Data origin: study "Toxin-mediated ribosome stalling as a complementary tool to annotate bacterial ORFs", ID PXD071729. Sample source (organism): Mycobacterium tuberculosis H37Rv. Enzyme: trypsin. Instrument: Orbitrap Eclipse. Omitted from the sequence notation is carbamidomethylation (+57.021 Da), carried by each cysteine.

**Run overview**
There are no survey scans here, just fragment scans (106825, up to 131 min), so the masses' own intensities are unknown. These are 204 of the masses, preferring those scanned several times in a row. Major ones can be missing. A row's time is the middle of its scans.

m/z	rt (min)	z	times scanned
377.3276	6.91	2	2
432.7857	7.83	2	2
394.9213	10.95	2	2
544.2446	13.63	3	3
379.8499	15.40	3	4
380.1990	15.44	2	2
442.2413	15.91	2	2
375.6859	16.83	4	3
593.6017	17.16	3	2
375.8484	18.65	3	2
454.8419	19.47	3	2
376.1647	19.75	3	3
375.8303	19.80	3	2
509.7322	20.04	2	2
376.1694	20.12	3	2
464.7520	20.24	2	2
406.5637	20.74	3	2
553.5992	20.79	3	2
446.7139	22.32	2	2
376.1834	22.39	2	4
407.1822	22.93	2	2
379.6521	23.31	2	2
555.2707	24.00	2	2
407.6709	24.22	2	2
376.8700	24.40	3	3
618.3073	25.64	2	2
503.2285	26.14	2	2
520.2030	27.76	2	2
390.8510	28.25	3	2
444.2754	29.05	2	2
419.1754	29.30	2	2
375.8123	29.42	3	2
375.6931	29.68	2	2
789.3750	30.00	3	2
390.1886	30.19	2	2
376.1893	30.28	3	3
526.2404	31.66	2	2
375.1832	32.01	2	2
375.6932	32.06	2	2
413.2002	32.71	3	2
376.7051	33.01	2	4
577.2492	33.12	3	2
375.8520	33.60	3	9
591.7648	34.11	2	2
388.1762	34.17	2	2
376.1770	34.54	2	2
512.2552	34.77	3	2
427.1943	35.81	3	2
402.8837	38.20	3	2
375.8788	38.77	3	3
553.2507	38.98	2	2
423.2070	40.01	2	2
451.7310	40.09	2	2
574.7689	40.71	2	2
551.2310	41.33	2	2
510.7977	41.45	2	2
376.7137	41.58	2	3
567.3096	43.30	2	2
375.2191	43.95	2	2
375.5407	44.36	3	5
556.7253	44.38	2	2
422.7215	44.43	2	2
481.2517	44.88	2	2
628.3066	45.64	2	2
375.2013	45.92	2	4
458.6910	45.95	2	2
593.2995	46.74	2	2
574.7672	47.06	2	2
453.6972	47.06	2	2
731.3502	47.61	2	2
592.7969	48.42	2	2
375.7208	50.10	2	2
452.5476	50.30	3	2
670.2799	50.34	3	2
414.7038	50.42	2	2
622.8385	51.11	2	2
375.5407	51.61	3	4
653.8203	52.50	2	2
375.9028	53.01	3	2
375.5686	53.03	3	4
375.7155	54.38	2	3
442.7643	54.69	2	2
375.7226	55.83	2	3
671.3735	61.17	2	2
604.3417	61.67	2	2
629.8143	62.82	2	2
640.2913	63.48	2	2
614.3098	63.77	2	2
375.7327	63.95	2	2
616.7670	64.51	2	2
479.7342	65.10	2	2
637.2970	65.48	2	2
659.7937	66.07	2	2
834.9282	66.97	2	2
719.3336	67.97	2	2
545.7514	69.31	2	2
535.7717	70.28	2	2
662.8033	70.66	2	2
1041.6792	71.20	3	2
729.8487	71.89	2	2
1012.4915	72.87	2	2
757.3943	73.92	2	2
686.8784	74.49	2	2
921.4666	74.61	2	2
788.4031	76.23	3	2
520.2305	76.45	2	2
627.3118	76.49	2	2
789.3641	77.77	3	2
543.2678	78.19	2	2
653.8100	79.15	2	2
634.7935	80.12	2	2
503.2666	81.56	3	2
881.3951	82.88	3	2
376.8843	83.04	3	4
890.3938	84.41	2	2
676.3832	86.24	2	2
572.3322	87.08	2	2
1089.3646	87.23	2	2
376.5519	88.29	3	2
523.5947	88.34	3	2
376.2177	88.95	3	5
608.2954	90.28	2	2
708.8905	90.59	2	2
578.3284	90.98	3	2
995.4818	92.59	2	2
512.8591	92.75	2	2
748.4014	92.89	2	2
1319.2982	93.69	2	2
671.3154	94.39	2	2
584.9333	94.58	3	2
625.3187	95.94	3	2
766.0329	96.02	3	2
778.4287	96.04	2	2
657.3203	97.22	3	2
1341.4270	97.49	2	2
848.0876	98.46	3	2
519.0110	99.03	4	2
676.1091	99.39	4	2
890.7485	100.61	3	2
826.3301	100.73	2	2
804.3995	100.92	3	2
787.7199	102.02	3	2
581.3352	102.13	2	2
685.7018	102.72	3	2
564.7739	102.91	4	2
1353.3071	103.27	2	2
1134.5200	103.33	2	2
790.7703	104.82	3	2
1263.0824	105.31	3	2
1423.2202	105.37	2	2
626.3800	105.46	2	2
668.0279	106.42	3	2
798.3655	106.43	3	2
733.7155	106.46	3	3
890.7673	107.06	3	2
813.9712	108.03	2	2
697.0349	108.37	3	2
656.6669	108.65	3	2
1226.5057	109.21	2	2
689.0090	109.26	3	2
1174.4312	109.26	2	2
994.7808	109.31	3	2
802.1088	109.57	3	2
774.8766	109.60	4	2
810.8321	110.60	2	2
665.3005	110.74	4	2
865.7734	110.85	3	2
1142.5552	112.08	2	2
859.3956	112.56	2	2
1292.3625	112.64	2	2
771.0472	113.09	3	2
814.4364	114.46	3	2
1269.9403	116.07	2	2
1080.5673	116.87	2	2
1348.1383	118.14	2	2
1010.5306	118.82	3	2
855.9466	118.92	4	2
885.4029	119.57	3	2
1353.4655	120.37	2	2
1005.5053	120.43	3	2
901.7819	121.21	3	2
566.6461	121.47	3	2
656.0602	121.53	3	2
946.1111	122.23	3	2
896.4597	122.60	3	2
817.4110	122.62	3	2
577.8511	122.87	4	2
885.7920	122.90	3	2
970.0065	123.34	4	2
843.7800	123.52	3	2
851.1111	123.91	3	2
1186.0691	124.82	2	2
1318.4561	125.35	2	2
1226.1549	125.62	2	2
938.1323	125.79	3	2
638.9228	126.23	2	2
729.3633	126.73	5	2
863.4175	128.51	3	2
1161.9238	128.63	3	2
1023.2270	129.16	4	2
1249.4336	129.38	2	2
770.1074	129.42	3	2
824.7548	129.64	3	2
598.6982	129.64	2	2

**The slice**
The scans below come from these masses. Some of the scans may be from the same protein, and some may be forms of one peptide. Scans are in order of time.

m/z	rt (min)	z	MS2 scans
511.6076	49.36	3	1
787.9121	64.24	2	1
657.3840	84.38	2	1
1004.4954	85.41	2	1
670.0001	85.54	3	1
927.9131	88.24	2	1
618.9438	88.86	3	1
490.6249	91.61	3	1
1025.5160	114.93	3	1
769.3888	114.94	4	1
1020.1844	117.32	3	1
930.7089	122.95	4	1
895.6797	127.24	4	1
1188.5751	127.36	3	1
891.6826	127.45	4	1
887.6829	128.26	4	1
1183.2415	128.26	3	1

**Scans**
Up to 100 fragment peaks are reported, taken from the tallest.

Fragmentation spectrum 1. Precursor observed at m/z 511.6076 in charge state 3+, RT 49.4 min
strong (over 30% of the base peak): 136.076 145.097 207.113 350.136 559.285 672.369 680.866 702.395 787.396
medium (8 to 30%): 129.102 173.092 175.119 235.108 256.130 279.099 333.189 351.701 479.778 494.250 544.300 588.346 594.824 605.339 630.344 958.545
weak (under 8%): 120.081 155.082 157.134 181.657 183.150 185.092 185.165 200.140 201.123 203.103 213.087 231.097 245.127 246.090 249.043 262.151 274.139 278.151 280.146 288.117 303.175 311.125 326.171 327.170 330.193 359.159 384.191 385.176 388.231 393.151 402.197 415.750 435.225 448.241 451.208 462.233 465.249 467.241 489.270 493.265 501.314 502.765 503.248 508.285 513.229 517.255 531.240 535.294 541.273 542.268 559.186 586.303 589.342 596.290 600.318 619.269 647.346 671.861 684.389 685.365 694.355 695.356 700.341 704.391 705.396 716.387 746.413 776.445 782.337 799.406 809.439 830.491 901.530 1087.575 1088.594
Peak identities:
  175.119 y1 +R
  262.151 y2 +S
  508.285 y4 +FV
  605.339 y5 +P
  303.175 y5++
  702.395 y6 +P
  351.701 y6++
  830.491 y7 +K
  415.750 y7++
  901.530 y8 +A
  958.545 y9 +G
  479.778 y9++
  544.300 y10++ +E
  594.824 y11++ +T
  630.344 y12++ +A
  680.866 y13++ +T
  716.387 y14++ +A
  173.092 b2 +TA
  274.139 b3 +T
  245.127 y2-NH3
  684.389 y6-H2O
  685.365 y6-NH3
  535.294 y10-H2O++
  586.303 y11-NH3++
  671.861 y13-H2O++
  155.082 b2-H2O
  256.130 b3-H2O
  327.170 b4-H2O
  145.097 a2
  288.117 TEG internal
  359.159 ATEG internal
  120.081 immonium F
Best candidate: TATATEGAKPPFVSR
Estimated probability: 99%
Next best: none close

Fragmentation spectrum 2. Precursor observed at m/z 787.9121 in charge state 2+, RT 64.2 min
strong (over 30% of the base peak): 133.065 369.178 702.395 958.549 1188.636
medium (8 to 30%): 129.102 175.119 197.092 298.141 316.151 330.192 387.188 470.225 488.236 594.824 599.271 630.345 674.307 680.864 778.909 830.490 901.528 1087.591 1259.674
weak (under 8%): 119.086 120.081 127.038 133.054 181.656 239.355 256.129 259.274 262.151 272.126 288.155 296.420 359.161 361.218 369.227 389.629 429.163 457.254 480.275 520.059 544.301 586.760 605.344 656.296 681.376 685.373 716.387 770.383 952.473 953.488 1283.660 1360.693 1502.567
Relative to scan 1, this peptide measures about 42.01 Da heavier. Recurring here: that scan's y7, y8, y9, y10++, y11++, y12++, y13++ and y14++. Moved by the same mass: scan 1's b3 to 316.151.
Peak identities:
  175.119 y1 +R
  262.151 y2 +S
  361.218 y3 +V
  605.344 y5 +PF
  702.395 y6 +P
  830.490 y7 +K
  901.528 y8 +A
  958.549 y9 +G
  1087.591 y10 +E
  544.301 y10++
  1188.636 y11 +T
  594.824 y11++
  1259.674 y12 +A
  630.345 y12++
  680.864 y13++ +T
  716.387 y14++ +A
  316.151 b3 +[Acetyl]-TAT
  387.188 b4 +A
  488.236 b5 +T
  674.307 b7 +EG
  685.373 y6-NH3
  197.092 b2-H2O
  298.141 b3-H2O
  369.178 b4-H2O
  470.225 b5-H2O
  599.271 b6-H2O
  656.296 b7-H2O
  952.473 b10-H2O
  288.155 a3
  778.909 p-H2O++
  120.081 immonium F
Best candidate: [Acetyl]-TATATEGAKPPFVSR
Estimated probability: 99%
Next best: none close

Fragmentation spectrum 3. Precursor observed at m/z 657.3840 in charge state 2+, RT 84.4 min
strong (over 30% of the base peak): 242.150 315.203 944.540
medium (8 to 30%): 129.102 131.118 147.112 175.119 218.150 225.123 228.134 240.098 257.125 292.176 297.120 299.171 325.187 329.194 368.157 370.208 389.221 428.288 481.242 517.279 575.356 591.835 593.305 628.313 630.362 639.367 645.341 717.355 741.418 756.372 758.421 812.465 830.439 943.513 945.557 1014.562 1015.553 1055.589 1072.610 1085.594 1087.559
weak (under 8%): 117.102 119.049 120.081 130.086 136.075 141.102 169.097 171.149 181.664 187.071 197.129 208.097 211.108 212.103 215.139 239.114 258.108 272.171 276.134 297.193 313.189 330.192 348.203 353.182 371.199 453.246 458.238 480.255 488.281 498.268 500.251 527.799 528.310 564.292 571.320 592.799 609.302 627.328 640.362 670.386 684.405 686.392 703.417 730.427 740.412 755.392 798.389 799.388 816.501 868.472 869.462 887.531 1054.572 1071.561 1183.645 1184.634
Peak identities:
  147.112 y1 +K
  218.150 y2 +A
  315.203 y3 +P
  428.288 y4 +I
  575.356 y5 +F
  703.417 y6 +Q
  816.501 y7 +L
  887.531 y8 +A
  1072.610 y10 +QG
  242.150 b2 +IQ
  370.208 b3 +Q
  498.268 b5 +GA
  129.102 y1-H2O
  130.086 y1-NH3
  297.193 y3-H2O
  686.392 y6-NH3
  1055.589 y10-NH3
  1183.645 y11-NH3
  225.123 b2-NH3
  353.182 b3-NH3
  480.255 b5-H2O
  481.242 b5-NH3
  868.472 b8-H2O
  869.462 b8-NH3
  257.125 QGA internal
  313.189 ALQ internal
  389.221 LQF internal
  120.081 immonium F
Best candidate: IQQGALQFIPAK
Estimated probability: 99%
Next best: none close

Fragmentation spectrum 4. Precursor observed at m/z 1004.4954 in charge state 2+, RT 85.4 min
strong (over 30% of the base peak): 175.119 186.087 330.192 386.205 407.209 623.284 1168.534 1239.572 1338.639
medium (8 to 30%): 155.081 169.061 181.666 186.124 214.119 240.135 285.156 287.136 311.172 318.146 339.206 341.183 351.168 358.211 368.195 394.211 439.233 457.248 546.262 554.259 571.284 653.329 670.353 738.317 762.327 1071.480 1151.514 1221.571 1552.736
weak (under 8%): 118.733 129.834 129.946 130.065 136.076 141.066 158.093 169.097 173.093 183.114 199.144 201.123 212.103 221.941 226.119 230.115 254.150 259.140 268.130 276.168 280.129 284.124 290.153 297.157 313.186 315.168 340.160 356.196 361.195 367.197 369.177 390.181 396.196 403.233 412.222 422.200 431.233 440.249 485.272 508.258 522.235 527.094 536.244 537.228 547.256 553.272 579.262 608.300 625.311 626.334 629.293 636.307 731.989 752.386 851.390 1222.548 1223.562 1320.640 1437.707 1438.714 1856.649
Peak identities:
  175.119 y1 +R
  276.168 y2 +T
  407.209 y3 +M
  522.235 y4 +D
  623.284 y5 +T
  738.317 y6 +D
  851.390 y7 +I
  1071.480 y9 +GY
  536.244 y9++
  1168.534 y10 +P
  1239.572 y11 +A
  1338.639 y12 +V
  1437.707 y13 +V
  186.087 b2 +AN
  285.156 b3 +V
  386.205 b4 +T
  571.284 b6 +AN
  670.353 b7 +V
  259.140 y2-NH3
  390.181 y3-NH3
  1151.514 y10-NH3
  1221.571 y11-H2O
  1222.548 y11-NH3
  1320.640 y12-H2O
  169.061 b2-NH3
  268.130 b3-NH3
  368.195 b4-H2O
  369.177 b4-NH3
  439.233 b5-H2O
  553.272 b6-H2O
  554.259 b6-NH3
  653.329 b7-NH3
  158.093 a2
  358.211 a4
  155.081 PG internal
  169.097 AP internal
  173.093 TA internal
  183.114 VT-H2O internal
  186.124 NV-CO internal
  199.144 VV internal
  201.123 VT internal
  214.119 NV internal
  226.119 APG internal
  287.136 TAN internal
  297.157 NVT-H2O internal
  313.186 NVV internal
  315.168 NVT internal
  318.146 PGY internal
  431.233 PGYI internal
  136.076 immonium Y
  1223.562 y11-NH3 isotope
  1438.714 y13 isotope
Best candidate: ANVTANVVAPGYIDTDMTR
Estimated probability: 99%
Next best: none close

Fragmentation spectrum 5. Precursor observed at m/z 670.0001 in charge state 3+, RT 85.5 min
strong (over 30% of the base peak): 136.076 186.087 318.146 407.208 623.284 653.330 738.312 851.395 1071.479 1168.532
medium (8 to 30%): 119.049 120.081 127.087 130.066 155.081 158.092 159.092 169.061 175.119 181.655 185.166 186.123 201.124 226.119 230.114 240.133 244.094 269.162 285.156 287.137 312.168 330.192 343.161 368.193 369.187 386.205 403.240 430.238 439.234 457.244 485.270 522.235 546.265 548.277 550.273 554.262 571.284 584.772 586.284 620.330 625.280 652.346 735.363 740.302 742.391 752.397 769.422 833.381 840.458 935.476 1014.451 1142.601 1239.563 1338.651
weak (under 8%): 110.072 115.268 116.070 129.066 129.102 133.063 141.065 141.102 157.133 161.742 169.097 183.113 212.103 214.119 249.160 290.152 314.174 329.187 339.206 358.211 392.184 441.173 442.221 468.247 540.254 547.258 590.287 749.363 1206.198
The same neutral mass as scan 4, at another charge and at about the same time. The peaks in common include scan 4's y4, y5, y6, y7, y9, y10, y11 and y12.
Peak identities:
  175.119 y1 +R
  407.208 y3 +MT
  522.235 y4 +D
  623.284 y5 +T
  738.312 y6 +D
  851.395 y7 +I
  1014.451 y8 +Y
  1071.479 y9 +G
  1168.532 y10 +P
  584.772 y10++
  1239.563 y11 +A
  1338.651 y12 +V
  186.087 b2 +AN
  285.156 b3 +V
  386.205 b4 +T
  457.244 b5 +A
  571.284 b6 +N
  769.422 b8 +VV
  840.458 b9 +A
  833.381 y7-H2O
  169.061 b2-NH3
  368.193 b4-H2O
  439.234 b5-H2O
  554.262 b6-NH3
  652.346 b7-H2O
  653.330 b7-NH3
  752.397 b8-NH3
  158.092 a2
  358.211 a4
  127.087 PG-CO internal
  141.102 AP-CO internal
  155.081 PG internal
  169.097 AP internal
  183.113 VT-H2O internal
  186.123 NV-CO internal
  201.124 VT internal
  214.119 NV internal
  226.119 APG internal
  287.137 TAN internal
  318.146 PGY internal
  392.184 YID internal
  136.076 immonium Y
Best candidate: ANVTANVVAPGYIDTDMTR
Estimated probability: 99%
Next best: none close

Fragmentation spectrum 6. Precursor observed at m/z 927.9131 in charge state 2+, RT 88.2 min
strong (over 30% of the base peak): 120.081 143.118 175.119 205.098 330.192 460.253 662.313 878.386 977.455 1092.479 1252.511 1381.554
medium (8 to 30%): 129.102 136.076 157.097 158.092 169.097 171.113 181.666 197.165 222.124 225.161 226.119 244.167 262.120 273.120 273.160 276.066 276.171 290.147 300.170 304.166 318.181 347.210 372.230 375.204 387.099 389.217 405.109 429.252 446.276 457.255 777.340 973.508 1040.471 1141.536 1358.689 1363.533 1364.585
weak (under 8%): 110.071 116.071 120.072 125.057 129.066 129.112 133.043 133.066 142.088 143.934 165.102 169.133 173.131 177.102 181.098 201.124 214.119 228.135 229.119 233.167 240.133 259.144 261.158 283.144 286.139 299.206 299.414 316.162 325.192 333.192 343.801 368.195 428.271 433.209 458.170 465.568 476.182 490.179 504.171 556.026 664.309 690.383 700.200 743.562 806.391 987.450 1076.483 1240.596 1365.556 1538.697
Peak identities:
  175.119 y1 +R
  290.147 y2 +D
  389.217 y3 +V
  460.253 y4 +A
  662.313 y6 +SD
  777.340 y7 +D
  1092.479 y10 +DVT
  1252.511 y11 +C
  1381.554 y12 +E
  171.113 b2 +GL
  318.181 b3 +F
  375.204 b4 +G
  878.386 b8
  977.455 b9 +V
  158.092 y1-NH3
  273.120 y2-NH3
  1363.533 y12-H2O
  300.170 b3-H2O
  143.118 a2
  347.210 a4
  129.102 GV-CO internal
  157.097 GV internal
  173.131 VT-CO internal
  177.102 FG-CO internal
  201.124 VT internal
  205.098 FG internal
  229.119 VE internal
  276.066 CD internal
  286.139 GVE internal
  304.166 FGV internal
  387.099 ECD-H2O internal
  405.109 ECD internal
  433.209 FGVE internal
  476.182 CDVT internal
  120.081 immonium F
  133.043 immonium C(cam)
Best candidate: GLFGVECDVTDSDAVDR
Estimated probability: 99%
Next best: none close

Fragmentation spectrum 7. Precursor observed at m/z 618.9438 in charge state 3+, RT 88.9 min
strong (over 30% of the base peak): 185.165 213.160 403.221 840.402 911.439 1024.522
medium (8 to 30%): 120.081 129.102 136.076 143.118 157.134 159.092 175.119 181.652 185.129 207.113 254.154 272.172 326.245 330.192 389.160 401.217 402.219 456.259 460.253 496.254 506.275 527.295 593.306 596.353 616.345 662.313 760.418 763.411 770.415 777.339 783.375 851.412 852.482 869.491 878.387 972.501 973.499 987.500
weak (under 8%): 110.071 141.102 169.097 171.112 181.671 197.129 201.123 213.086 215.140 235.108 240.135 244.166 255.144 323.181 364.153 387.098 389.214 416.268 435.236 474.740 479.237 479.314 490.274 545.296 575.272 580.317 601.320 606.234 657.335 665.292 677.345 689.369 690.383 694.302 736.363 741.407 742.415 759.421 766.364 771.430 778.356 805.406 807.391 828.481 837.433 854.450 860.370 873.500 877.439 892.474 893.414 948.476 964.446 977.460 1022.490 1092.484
The same neutral mass as scan 6, at another charge. The peaks in common include scan 6's b2, b8, y1, y3, y4, y6, y7 and y10.
Peak identities:
  175.119 y1 +R
  389.214 y3 +VD
  460.253 y4 +A
  575.272 y5 +D
  662.313 y6 +S
  777.339 y7 +D
  977.460 y9 +VT
  1092.484 y10 +D
  171.112 b2 +GL
  878.387 b8
  456.259 b5-H2O
  860.370 b8-H2O
  143.118 a2
  120.081 immonium F
Best candidate: GLFGVECDVTDSDAVDR
Estimated probability: 90%
Next best: none close

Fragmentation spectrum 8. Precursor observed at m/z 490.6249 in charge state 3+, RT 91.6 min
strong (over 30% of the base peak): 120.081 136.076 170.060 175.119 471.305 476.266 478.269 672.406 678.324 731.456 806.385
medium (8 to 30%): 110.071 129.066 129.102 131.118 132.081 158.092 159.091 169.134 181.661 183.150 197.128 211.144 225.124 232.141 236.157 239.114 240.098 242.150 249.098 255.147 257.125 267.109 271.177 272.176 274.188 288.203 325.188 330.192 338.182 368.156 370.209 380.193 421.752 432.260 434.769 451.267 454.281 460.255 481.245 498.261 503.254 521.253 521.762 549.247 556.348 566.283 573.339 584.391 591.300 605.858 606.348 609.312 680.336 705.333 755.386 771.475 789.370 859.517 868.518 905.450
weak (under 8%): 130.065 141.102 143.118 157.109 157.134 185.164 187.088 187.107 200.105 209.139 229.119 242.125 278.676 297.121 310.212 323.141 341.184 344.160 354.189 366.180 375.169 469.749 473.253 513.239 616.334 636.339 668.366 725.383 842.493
Against scan 3, the neutral mass is about 156.10 Da heavier. The peaks in common include scan 3's b2 and b3. Moved by the same mass: that scan's y3 to 471.305 (y4 here), y4 to 584.391 (y5 here), y5 to 731.456 (y6 here), y6 to 859.517 (y7 here).
Peak identities:
  175.119 y1 +R
  471.305 y4 +PAK
  236.157 y4++
  584.391 y5 +I
  731.456 y6 +F
  859.517 y7 +Q
  242.150 b2 +IQ
  370.209 b3 +Q
  157.109 y1-H2O
  158.092 y1-NH3
  454.281 y4-NH3
  842.493 y7-NH3
  421.752 y7-NH3++
  606.348 y11-NH3++
  225.124 b2-NH3
  481.245 b5-NH3
  257.125 QGA internal
  460.255 ALQF internal
  120.081 immonium F
Best candidate: IQQGALQFIPAKR
Estimated probability: 99%
Next best: none close
Likely also present: WIEHVTNDGMLR (3+), giving y2 288.203, y4 476.266, y6 705.333, y7 806.385, y8 905.450

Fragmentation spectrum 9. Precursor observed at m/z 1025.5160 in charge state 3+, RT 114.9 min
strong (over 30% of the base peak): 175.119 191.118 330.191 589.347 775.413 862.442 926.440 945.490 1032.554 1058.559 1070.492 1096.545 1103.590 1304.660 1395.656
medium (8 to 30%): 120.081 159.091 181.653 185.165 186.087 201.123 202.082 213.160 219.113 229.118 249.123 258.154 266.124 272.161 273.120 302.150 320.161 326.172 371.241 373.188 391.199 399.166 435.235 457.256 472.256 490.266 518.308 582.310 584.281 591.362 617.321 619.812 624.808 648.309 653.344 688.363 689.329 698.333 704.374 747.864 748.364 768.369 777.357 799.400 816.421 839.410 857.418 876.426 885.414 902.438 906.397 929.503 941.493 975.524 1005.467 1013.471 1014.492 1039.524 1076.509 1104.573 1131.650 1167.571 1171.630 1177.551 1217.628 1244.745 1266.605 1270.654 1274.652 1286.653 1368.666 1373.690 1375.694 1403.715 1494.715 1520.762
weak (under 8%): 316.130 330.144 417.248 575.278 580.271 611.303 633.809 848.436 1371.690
Peak identities:
  175.119 y1 +R
  435.235 y3 +LM[Oxidation]
  582.310 y4 +F
  653.344 y5 +A
  768.369 y6 +D
  839.410 y7 +A
  926.440 y8 +S
  1039.524 y9 +L
  1096.545 y10 +G
  1167.571 y11 +A
  1368.666 y13 +SN
  219.113 b2 +AF
  320.161 b3 +T
  391.199 b4 +A
  490.266 b5 +V
  885.414 b8 +EEH
  1013.471 b9 +Q
  1070.492 b10 +G
  584.281 b11++ +P
  1266.605 b12 +V
  633.809 b12++
  1395.656 b13 +E
  698.333 b13++
  1494.715 b14 +V
  747.864 b14++
  258.154 y2-CH4SO
  371.241 y3-CH4SO
  518.308 y4-CH4SO
  589.347 y5-CH4SO
  704.374 y6-CH4SO
  775.413 y7-CH4SO
  862.442 y8-CH4SO
  975.524 y9-CH4SO
  1032.554 y10-CH4SO
  1103.590 y11-CH4SO
  1217.628 y12-CH4SO
  1304.660 y13-CH4SO
  302.150 b3-H2O
  373.188 b4-H2O
  472.256 b5-H2O
  575.278 b11-H2O++
  624.808 b12-H2O++
  689.329 b13-H2O++
  191.118 a2
  857.418 a8
  272.161 TAV internal
  273.120 SNA internal
  326.172 PVE internal
  120.081 immonium F
  748.364 b14++ isotope
Best candidate: AFTAVEEHQGPVEVLVSNAGLSADAFLM[Oxidation]R
Estimated probability: 99%
Next best: none close

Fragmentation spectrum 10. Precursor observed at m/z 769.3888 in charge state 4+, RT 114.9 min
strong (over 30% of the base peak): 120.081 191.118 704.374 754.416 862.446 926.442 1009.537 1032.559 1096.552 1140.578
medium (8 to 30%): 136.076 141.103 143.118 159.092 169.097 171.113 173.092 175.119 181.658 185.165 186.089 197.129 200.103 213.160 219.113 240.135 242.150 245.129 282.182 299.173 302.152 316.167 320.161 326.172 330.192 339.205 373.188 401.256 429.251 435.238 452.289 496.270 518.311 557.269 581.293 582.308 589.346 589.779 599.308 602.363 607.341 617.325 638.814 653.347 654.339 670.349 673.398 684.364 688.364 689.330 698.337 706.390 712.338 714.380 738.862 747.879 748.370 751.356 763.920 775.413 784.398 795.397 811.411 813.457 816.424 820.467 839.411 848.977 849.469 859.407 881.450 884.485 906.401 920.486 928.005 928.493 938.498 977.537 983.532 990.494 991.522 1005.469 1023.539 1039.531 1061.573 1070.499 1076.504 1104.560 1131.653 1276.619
Same neutral mass as scan 9, at another charge and at about the same time. The peaks in common include scan 9's y1, y3, y4, y5, y7, y8, y9 and y10.
Peak identities:
  175.119 y1 +R
  435.238 y3 +LM[Oxidation]
  582.308 y4 +F
  653.347 y5 +A
  839.411 y7 +AD
  926.442 y8 +S
  1039.531 y9 +L
  1096.552 y10 +G
  219.113 b2 +AF
  320.161 b3 +T
  1070.499 b10
  698.337 b13++ +PVE
  518.311 y4-CH4SO
  589.346 y5-CH4SO
  704.374 y6-CH4SO
  751.356 y6-NH3
  775.413 y7-CH4SO
  862.446 y8-CH4SO
  302.152 b3-H2O
  373.188 b4-H2O
  689.330 b13-H2O++
  738.862 b14-H2O++
  795.397 b15-H2O++
  191.118 a2
  242.150 AGL internal
  326.172 PVE internal
  120.081 immonium F
Best candidate: AFTAVEEHQGPVEVLVSNAGLSADAFLM[Oxidation]R
Estimated probability: 90%
Next best: none close
Likely also present: VLIHQPSLSGVIQGQFSDLEIQAAEIER (4+), giving b2 213.160, y5 617.325, y6 688.364, y7 816.424, b11 1131.653

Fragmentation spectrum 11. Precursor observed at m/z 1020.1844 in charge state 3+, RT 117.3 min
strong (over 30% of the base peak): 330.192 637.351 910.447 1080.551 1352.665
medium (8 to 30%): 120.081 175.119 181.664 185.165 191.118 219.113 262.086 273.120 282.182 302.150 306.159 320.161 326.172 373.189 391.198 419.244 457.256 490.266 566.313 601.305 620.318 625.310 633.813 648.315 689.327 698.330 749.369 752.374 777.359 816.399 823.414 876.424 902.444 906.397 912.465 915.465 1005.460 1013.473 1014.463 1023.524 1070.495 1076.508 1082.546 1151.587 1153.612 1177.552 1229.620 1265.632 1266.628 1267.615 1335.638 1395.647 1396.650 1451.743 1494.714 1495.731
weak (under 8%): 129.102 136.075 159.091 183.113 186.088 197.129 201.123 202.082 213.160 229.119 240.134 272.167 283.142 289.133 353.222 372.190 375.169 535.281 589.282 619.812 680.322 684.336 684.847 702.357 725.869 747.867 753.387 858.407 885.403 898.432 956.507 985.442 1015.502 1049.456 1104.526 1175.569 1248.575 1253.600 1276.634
Relative to scan 10, the neutral mass is about 15.99 Da lighter. Shared peaks include that scan's b2, b3, b10, b13++ and y1. Shifted by that mass: scan 10's y3 to 419.244, y4 to 566.313, y5 to 637.351, y7 to 823.414, y8 to 910.447.
Peak identities:
  175.119 y1 +R
  306.159 y2 +M
  419.244 y3 +L
  566.313 y4 +F
  637.351 y5 +A
  752.374 y6 +D
  823.414 y7 +A
  910.447 y8 +S
  1023.524 y9 +L
  1080.551 y10 +G
  1151.587 y11 +A
  1265.632 y12 +N
  1352.665 y13 +S
  1451.743 y14 +V
  219.113 b2 +AF
  320.161 b3 +T
  391.198 b4 +A
  490.266 b5 +V
  885.403 b8 +EEH
  1013.473 b9 +Q
  1070.495 b10 +G
  1266.628 b12 +PV
  633.813 b12++
  1395.647 b13 +E
  698.330 b13++
  1494.714 b14 +V
  747.867 b14++
  289.133 y2-NH3
  620.318 y5-NH3
  1335.638 y13-NH3
  1276.634 y24-NH3++
  302.150 b3-H2O
  373.189 b4-H2O
  601.305 b6-H2O
  689.327 b13-H2O++
  191.118 a2
  183.113 LS-H2O internal
  185.165 VL-CO internal
  186.088 QG internal
  197.129 PV internal
  201.123 LS internal
  202.082 SN internal
  213.160 VL internal
  229.119 VE internal
  273.120 SNA internal
  283.142 QGP internal
  326.172 PVE internal
  372.190 VSNA internal
  120.081 immonium F
  1396.650 b13 isotope
Best candidate: AFTAVEEHQGPVEVLVSNAGLSADAFLMR
Estimated probability: 99%
Next best: none close

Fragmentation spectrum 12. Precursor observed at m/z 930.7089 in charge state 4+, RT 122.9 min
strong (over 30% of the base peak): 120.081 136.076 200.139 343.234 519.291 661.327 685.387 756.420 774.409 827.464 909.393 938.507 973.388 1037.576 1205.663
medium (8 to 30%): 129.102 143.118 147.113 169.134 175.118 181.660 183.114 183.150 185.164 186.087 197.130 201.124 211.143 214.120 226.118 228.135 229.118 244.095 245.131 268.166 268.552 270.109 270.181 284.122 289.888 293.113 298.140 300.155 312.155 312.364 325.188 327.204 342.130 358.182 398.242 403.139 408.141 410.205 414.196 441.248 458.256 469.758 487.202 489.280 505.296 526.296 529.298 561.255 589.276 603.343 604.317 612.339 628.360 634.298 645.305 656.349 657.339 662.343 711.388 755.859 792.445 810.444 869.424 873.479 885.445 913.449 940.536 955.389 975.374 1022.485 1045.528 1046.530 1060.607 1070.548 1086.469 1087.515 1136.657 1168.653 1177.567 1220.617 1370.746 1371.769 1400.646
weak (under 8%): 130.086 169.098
Peak identities:
  973.388 y10
  487.202 y10++
  1086.469 y11 +I
  1400.646 y15
  711.388 b7
  810.444 b8 +V
  441.248 b9++ +A
  938.507 b10 +G
  469.758 b10++
  1037.576 b11 +V
  519.291 b11++
  1136.657 b12 +V
  612.339 b13++ +S
  1370.746 b14 +F
  909.393 y10-CH4SO
  955.389 y10-H2O
  120.081 b2-NH3++
  792.445 b8-H2O
  1205.663 b13-H2O
  603.343 b13-H2O++
  228.135 VAG internal
  298.140 PAE internal
  300.155 AEV internal
  312.155 PVD internal
  136.076 immonium Y
Best candidate: RVGTPAEVAGVVSFLASEDASYISGAVIPVDGGMGM[Oxidation]GH
Estimated probability: 55%
Next best: RVGTPAEVAGVVSFLASEDASYISGAVIPVDGGM[Oxidation]GMGH 35%
The site of the modification is ambiguous.
Likely also present: AAALAQPVILEPIM[Oxidation]AVEVTTPEDYMGDVIGDLNSR (4+), giving y1 175.118, b3 214.120, b4 327.204, b5 398.242, y4 489.280, b6 526.296, y6 661.327, y7 774.409, y8 873.479, y10 1045.528

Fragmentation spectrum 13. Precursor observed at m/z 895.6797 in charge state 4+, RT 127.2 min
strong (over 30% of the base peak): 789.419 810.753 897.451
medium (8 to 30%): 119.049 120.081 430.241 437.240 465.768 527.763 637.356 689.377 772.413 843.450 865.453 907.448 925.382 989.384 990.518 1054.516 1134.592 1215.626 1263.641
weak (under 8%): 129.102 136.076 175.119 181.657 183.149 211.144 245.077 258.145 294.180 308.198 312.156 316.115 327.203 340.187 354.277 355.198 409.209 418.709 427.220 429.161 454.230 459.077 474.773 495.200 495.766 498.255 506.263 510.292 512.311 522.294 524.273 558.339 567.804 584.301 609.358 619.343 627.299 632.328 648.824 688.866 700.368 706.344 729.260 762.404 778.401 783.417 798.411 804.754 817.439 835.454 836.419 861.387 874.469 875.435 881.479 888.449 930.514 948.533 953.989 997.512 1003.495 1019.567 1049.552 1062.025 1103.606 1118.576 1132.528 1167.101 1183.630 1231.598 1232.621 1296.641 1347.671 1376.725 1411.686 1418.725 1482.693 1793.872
Peak identities:
  989.384 y10
  495.200 y10++
  258.145 b3 +VGT
  355.198 b4 +P
  881.479 b10
  729.260 y8-CH4SO
  925.382 y10-CH4SO
  1049.552 b12-H2O
  129.102 a2
  327.203 a4
  120.081 immonium F
  136.076 immonium Y
Best candidate: VGTPAEVAGVVSFLASEDASYISGAVIPVDGGM[Oxidation]GM[Oxidation]GH
Estimated probability: 60%
Next best: none close
Likely also present: SGLPPLESIPTLADEIFAM[Oxidation]MKPSAR (3+), giving y1 175.119, y4 430.241, y5 558.339, y6 689.377, y7 836.419, y8 907.448, y9 1054.516, y11 1296.641

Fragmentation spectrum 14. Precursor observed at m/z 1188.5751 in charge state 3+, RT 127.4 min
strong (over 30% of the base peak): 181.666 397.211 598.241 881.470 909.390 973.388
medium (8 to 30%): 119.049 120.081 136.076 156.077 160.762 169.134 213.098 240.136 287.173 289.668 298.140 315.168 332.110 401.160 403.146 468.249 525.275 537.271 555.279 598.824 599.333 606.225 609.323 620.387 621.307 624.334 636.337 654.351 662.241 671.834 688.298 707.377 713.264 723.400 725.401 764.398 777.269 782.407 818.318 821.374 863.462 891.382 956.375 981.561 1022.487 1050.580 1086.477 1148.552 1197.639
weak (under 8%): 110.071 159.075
Peak identities:
  156.077 y1 +H
  213.098 y2 +G
  401.160 y4 +GM
  662.241 y7 +GGM[Oxidation]
  777.269 y8 +D
  973.388 y10 +PV
  1086.477 y11 +I
  555.279 b6
  654.351 b7 +V
  782.407 b9 +AG
  881.470 b10 +V
  598.241 y7-CH4SO
  713.264 y8-CH4SO
  909.390 y10-CH4SO
  240.136 b3-H2O
  537.271 b6-H2O
  636.337 b7-H2O
  707.377 b8-H2O
  764.398 b9-H2O
  863.462 b10-H2O
  159.075 GT internal
  298.140 PAE internal
  315.168 SGAV internal
  332.110 SED internal
  397.211 PAEV internal
  403.146 ASED internal
  468.249 PAEVA internal
  110.071 immonium H
  120.081 immonium F
  136.076 immonium Y
Best candidate: VGTPAEVAGVVSFLASEDASYISGAVIPVDGGM[Oxidation]GMGH
Estimated probability: 85%
Next best: none close

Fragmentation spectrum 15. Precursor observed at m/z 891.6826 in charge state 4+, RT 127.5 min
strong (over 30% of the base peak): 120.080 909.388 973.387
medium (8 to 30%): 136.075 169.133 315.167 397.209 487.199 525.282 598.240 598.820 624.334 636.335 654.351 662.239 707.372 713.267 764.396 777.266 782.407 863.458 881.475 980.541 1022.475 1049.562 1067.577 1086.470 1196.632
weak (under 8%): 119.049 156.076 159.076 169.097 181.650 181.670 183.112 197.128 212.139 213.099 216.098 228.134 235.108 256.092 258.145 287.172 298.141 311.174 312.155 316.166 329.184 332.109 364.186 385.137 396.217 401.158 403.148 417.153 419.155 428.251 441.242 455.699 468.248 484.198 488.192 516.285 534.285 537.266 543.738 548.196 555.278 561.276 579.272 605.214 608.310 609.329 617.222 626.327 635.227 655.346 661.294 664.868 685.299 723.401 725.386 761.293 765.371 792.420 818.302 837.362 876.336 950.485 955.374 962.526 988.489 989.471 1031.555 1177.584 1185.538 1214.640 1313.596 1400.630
The same neutral mass as scan 14, at another charge and at about the same time. Shared peaks include scan 14's b10, y1, y2, y4, y7, y8, y10 and y11.
Peak identities:
  156.076 y1 +H
  213.099 y2 +G
  401.158 y4 +GM
  548.196 y5 +M[Oxidation]
  605.214 y6 +G
  662.239 y7 +G
  777.266 y8 +D
  876.336 y9 +V
  973.387 y10 +P
  487.199 y10++
  1086.470 y11 +I
  543.738 y11++
  1185.538 y12 +V
  1313.596 y14 +GA
  1400.630 y15 +S
  258.145 b3 +VGT
  555.278 b6 +PAE
  654.351 b7 +V
  725.386 b8 +A
  782.407 b9 +G
  881.475 b10 +V
  980.541 b11 +V
  1067.577 b12 +S
  1214.640 b13 +F
  484.198 y5-CH4SO
  598.240 y7-CH4SO
  713.267 y8-CH4SO
  909.388 y10-CH4SO
  955.374 y10-H2O
  1022.475 y11-CH4SO
  537.266 b6-H2O
  636.335 b7-H2O
  707.372 b8-H2O
  764.396 b9-H2O
  863.458 b10-H2O
  962.526 b11-H2O
  1049.562 b12-H2O
  1196.632 b13-H2O
  159.076 GT internal
  169.097 PA internal
  169.133 PV-CO internal
  197.128 PV internal
  216.098 SGA internal
  228.134 VAG internal
  235.108 SF internal
  298.141 PAE internal
  312.155 PVD internal
  315.167 SGAV internal
  329.184 ISGA internal
  332.109 SED internal
  364.186 SYI internal
  397.209 PAEV internal
  403.148 ASED internal
  468.248 PAEVA internal
  120.080 immonium F
  136.075 immonium Y
Best candidate: VGTPAEVAGVVSFLASEDASYISGAVIPVDGGM[Oxidation]GMGH
Estimated probability: 55%
Next best: VGTPAEVAGVVSFLASEDASYISGAVIPVDGGMGM[Oxidation]GH 40%
The site of the modification is ambiguous.

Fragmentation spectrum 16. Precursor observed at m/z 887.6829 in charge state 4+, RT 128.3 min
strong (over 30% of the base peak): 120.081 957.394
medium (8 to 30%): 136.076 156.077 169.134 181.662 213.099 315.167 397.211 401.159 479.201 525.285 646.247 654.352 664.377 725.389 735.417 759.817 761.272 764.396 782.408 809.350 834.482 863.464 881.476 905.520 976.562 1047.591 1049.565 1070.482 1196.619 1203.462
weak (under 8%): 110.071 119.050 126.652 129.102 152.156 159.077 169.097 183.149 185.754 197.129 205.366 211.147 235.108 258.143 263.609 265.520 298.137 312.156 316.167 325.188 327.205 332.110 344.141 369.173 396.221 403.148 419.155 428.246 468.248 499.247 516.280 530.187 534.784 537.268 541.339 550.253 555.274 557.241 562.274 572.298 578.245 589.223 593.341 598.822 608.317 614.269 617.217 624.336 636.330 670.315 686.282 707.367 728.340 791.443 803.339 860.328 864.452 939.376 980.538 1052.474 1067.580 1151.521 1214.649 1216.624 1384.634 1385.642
Relative to scan 14, the neutral mass is about 16.00 Da lighter. The peaks in common include that scan's b6, b7, b9, b10, y1, y2 and y4. Moved by the same mass: scan 14's y7 to 646.247, y8 to 761.272, y10 to 957.394, y11 to 1070.482.
Peak identities:
  156.077 y1 +H
  213.099 y2 +G
  344.141 y3 +M
  401.159 y4 +G
  589.223 y6 +GM
  646.247 y7 +G
  761.272 y8 +D
  860.328 y9 +V
  957.394 y10 +P
  479.201 y10++
  1070.482 y11 +I
  1384.634 y15
  258.143 b3 +VGT
  555.274 b6 +PAE
  654.352 b7 +V
  725.389 b8 +A
  782.408 b9 +G
  881.476 b10 +V
  980.538 b11 +V
  1067.580 b12 +S
  1214.649 b13 +F
  939.376 y10-H2O
  1052.474 y11-H2O
  1151.521 y12-H2O
  537.268 b6-H2O
  636.330 b7-H2O
  707.367 b8-H2O
  764.396 b9-H2O
  863.464 b10-H2O
  1049.565 b12-H2O
  1196.619 b13-H2O
  129.102 a2
  159.077 GT internal
  169.097 PA internal
  169.134 PV-CO internal
  183.149 IP-CO internal
  197.129 PV internal
  211.147 IP internal
  235.108 SF internal
  312.156 PVD internal
  315.167 SGAV internal
  327.205 VAGV internal
  332.110 SED internal
  397.211 PAEV internal
  403.148 ASED internal
  468.248 PAEVA internal
  557.241 PVDGGM internal
  110.071 immonium H
  120.081 immonium F
  136.076 immonium Y
  1385.642 y15 isotope
Best candidate: VGTPAEVAGVVSFLASEDASYISGAVIPVDGGMGMGH
Estimated probability: 99%
Next best: none close

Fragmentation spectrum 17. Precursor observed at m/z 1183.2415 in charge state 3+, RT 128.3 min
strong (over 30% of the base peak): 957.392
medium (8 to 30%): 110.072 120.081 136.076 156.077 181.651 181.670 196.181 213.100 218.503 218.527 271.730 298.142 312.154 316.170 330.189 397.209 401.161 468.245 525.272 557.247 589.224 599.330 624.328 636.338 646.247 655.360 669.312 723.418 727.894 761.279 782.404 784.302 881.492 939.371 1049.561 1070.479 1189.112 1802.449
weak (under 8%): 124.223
Same neutral mass as scan 16, at another charge and at about the same time. Recurring here: scan 16's y1, y2, y4, y6, y7, y8, y10 and y11.
Peak identities:
  156.077 y1 +H
  213.100 y2 +G
  401.161 y4 +GM
  589.224 y6 +GM
  646.247 y7 +G
  761.279 y8 +D
  957.392 y10 +PV
  1070.479 y11 +I
  782.404 b9
  939.371 y10-H2O
  636.338 b7-H2O
  1049.561 b12-H2O
  298.142 PAE internal
  312.154 PVD internal
  397.209 PAEV internal
  468.245 PAEVA internal
  525.272 PAEVAG internal
  110.072 immonium H
  120.081 immonium F
  136.076 immonium Y
Best candidate: VGTPAEVAGVVSFLASEDASYISGAVIPVDGGMGMGH
Estimated probability: 90%
Next best: none close

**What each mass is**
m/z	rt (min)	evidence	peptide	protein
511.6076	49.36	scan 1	TATATEGAKPPFVSR	mabA
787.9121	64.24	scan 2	[Acetyl]-TATATEGAKPPFVSR	mabA
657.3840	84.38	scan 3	IQQGALQFIPAK	mabA
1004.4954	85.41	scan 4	ANVTANVVAPGYIDTDMTR	mabA
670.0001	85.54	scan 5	ANVTANVVAPGYIDTDMTR	mabA
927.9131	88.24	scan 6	GLFGVECDVTDSDAVDR	mabA
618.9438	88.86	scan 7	GLFGVECDVTDSDAVDR	mabA
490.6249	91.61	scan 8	IQQGALQFIPAKR	mabA
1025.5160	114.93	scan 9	AFTAVEEHQGPVEVLVSNAGLSADAFLM[Oxidation]R	mabA
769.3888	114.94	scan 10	AFTAVEEHQGPVEVLVSNAGLSADAFLM[Oxidation]R	mabA
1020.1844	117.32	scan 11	AFTAVEEHQGPVEVLVSNAGLSADAFLMR	mabA
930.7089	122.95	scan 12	RVGTPAEVAGVVSFLASEDASYISGAVIPVDGGMGM[Oxidation]GH (site uncertain)	mabA
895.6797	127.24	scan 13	VGTPAEVAGVVSFLASEDASYISGAVIPVDGGM[Oxidation]GM[Oxidation]GH (uncertain)	mabA, if the peptide is right
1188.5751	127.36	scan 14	VGTPAEVAGVVSFLASEDASYISGAVIPVDGGM[Oxidation]GMGH	mabA
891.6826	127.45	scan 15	VGTPAEVAGVVSFLASEDASYISGAVIPVDGGM[Oxidation]GMGH (site uncertain)	mabA
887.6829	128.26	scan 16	VGTPAEVAGVVSFLASEDASYISGAVIPVDGGMGMGH	mabA
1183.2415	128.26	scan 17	VGTPAEVAGVVSFLASEDASYISGAVIPVDGGMGMGH	mabA

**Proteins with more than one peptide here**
- Scans 1, 2, 3, 4, 5, 6, 7, 8, 9, 10, 11, 12, 14, 15, 16 and 17: 8 peptides of 3-oxoacyl-[acyl-carrier-protein] reductase MabA (mabA, P9WGT3). These scans cover residues 2-16, 54-99, 174-192 and 198-247 of its 247 residues. Scan 13 may belong here too.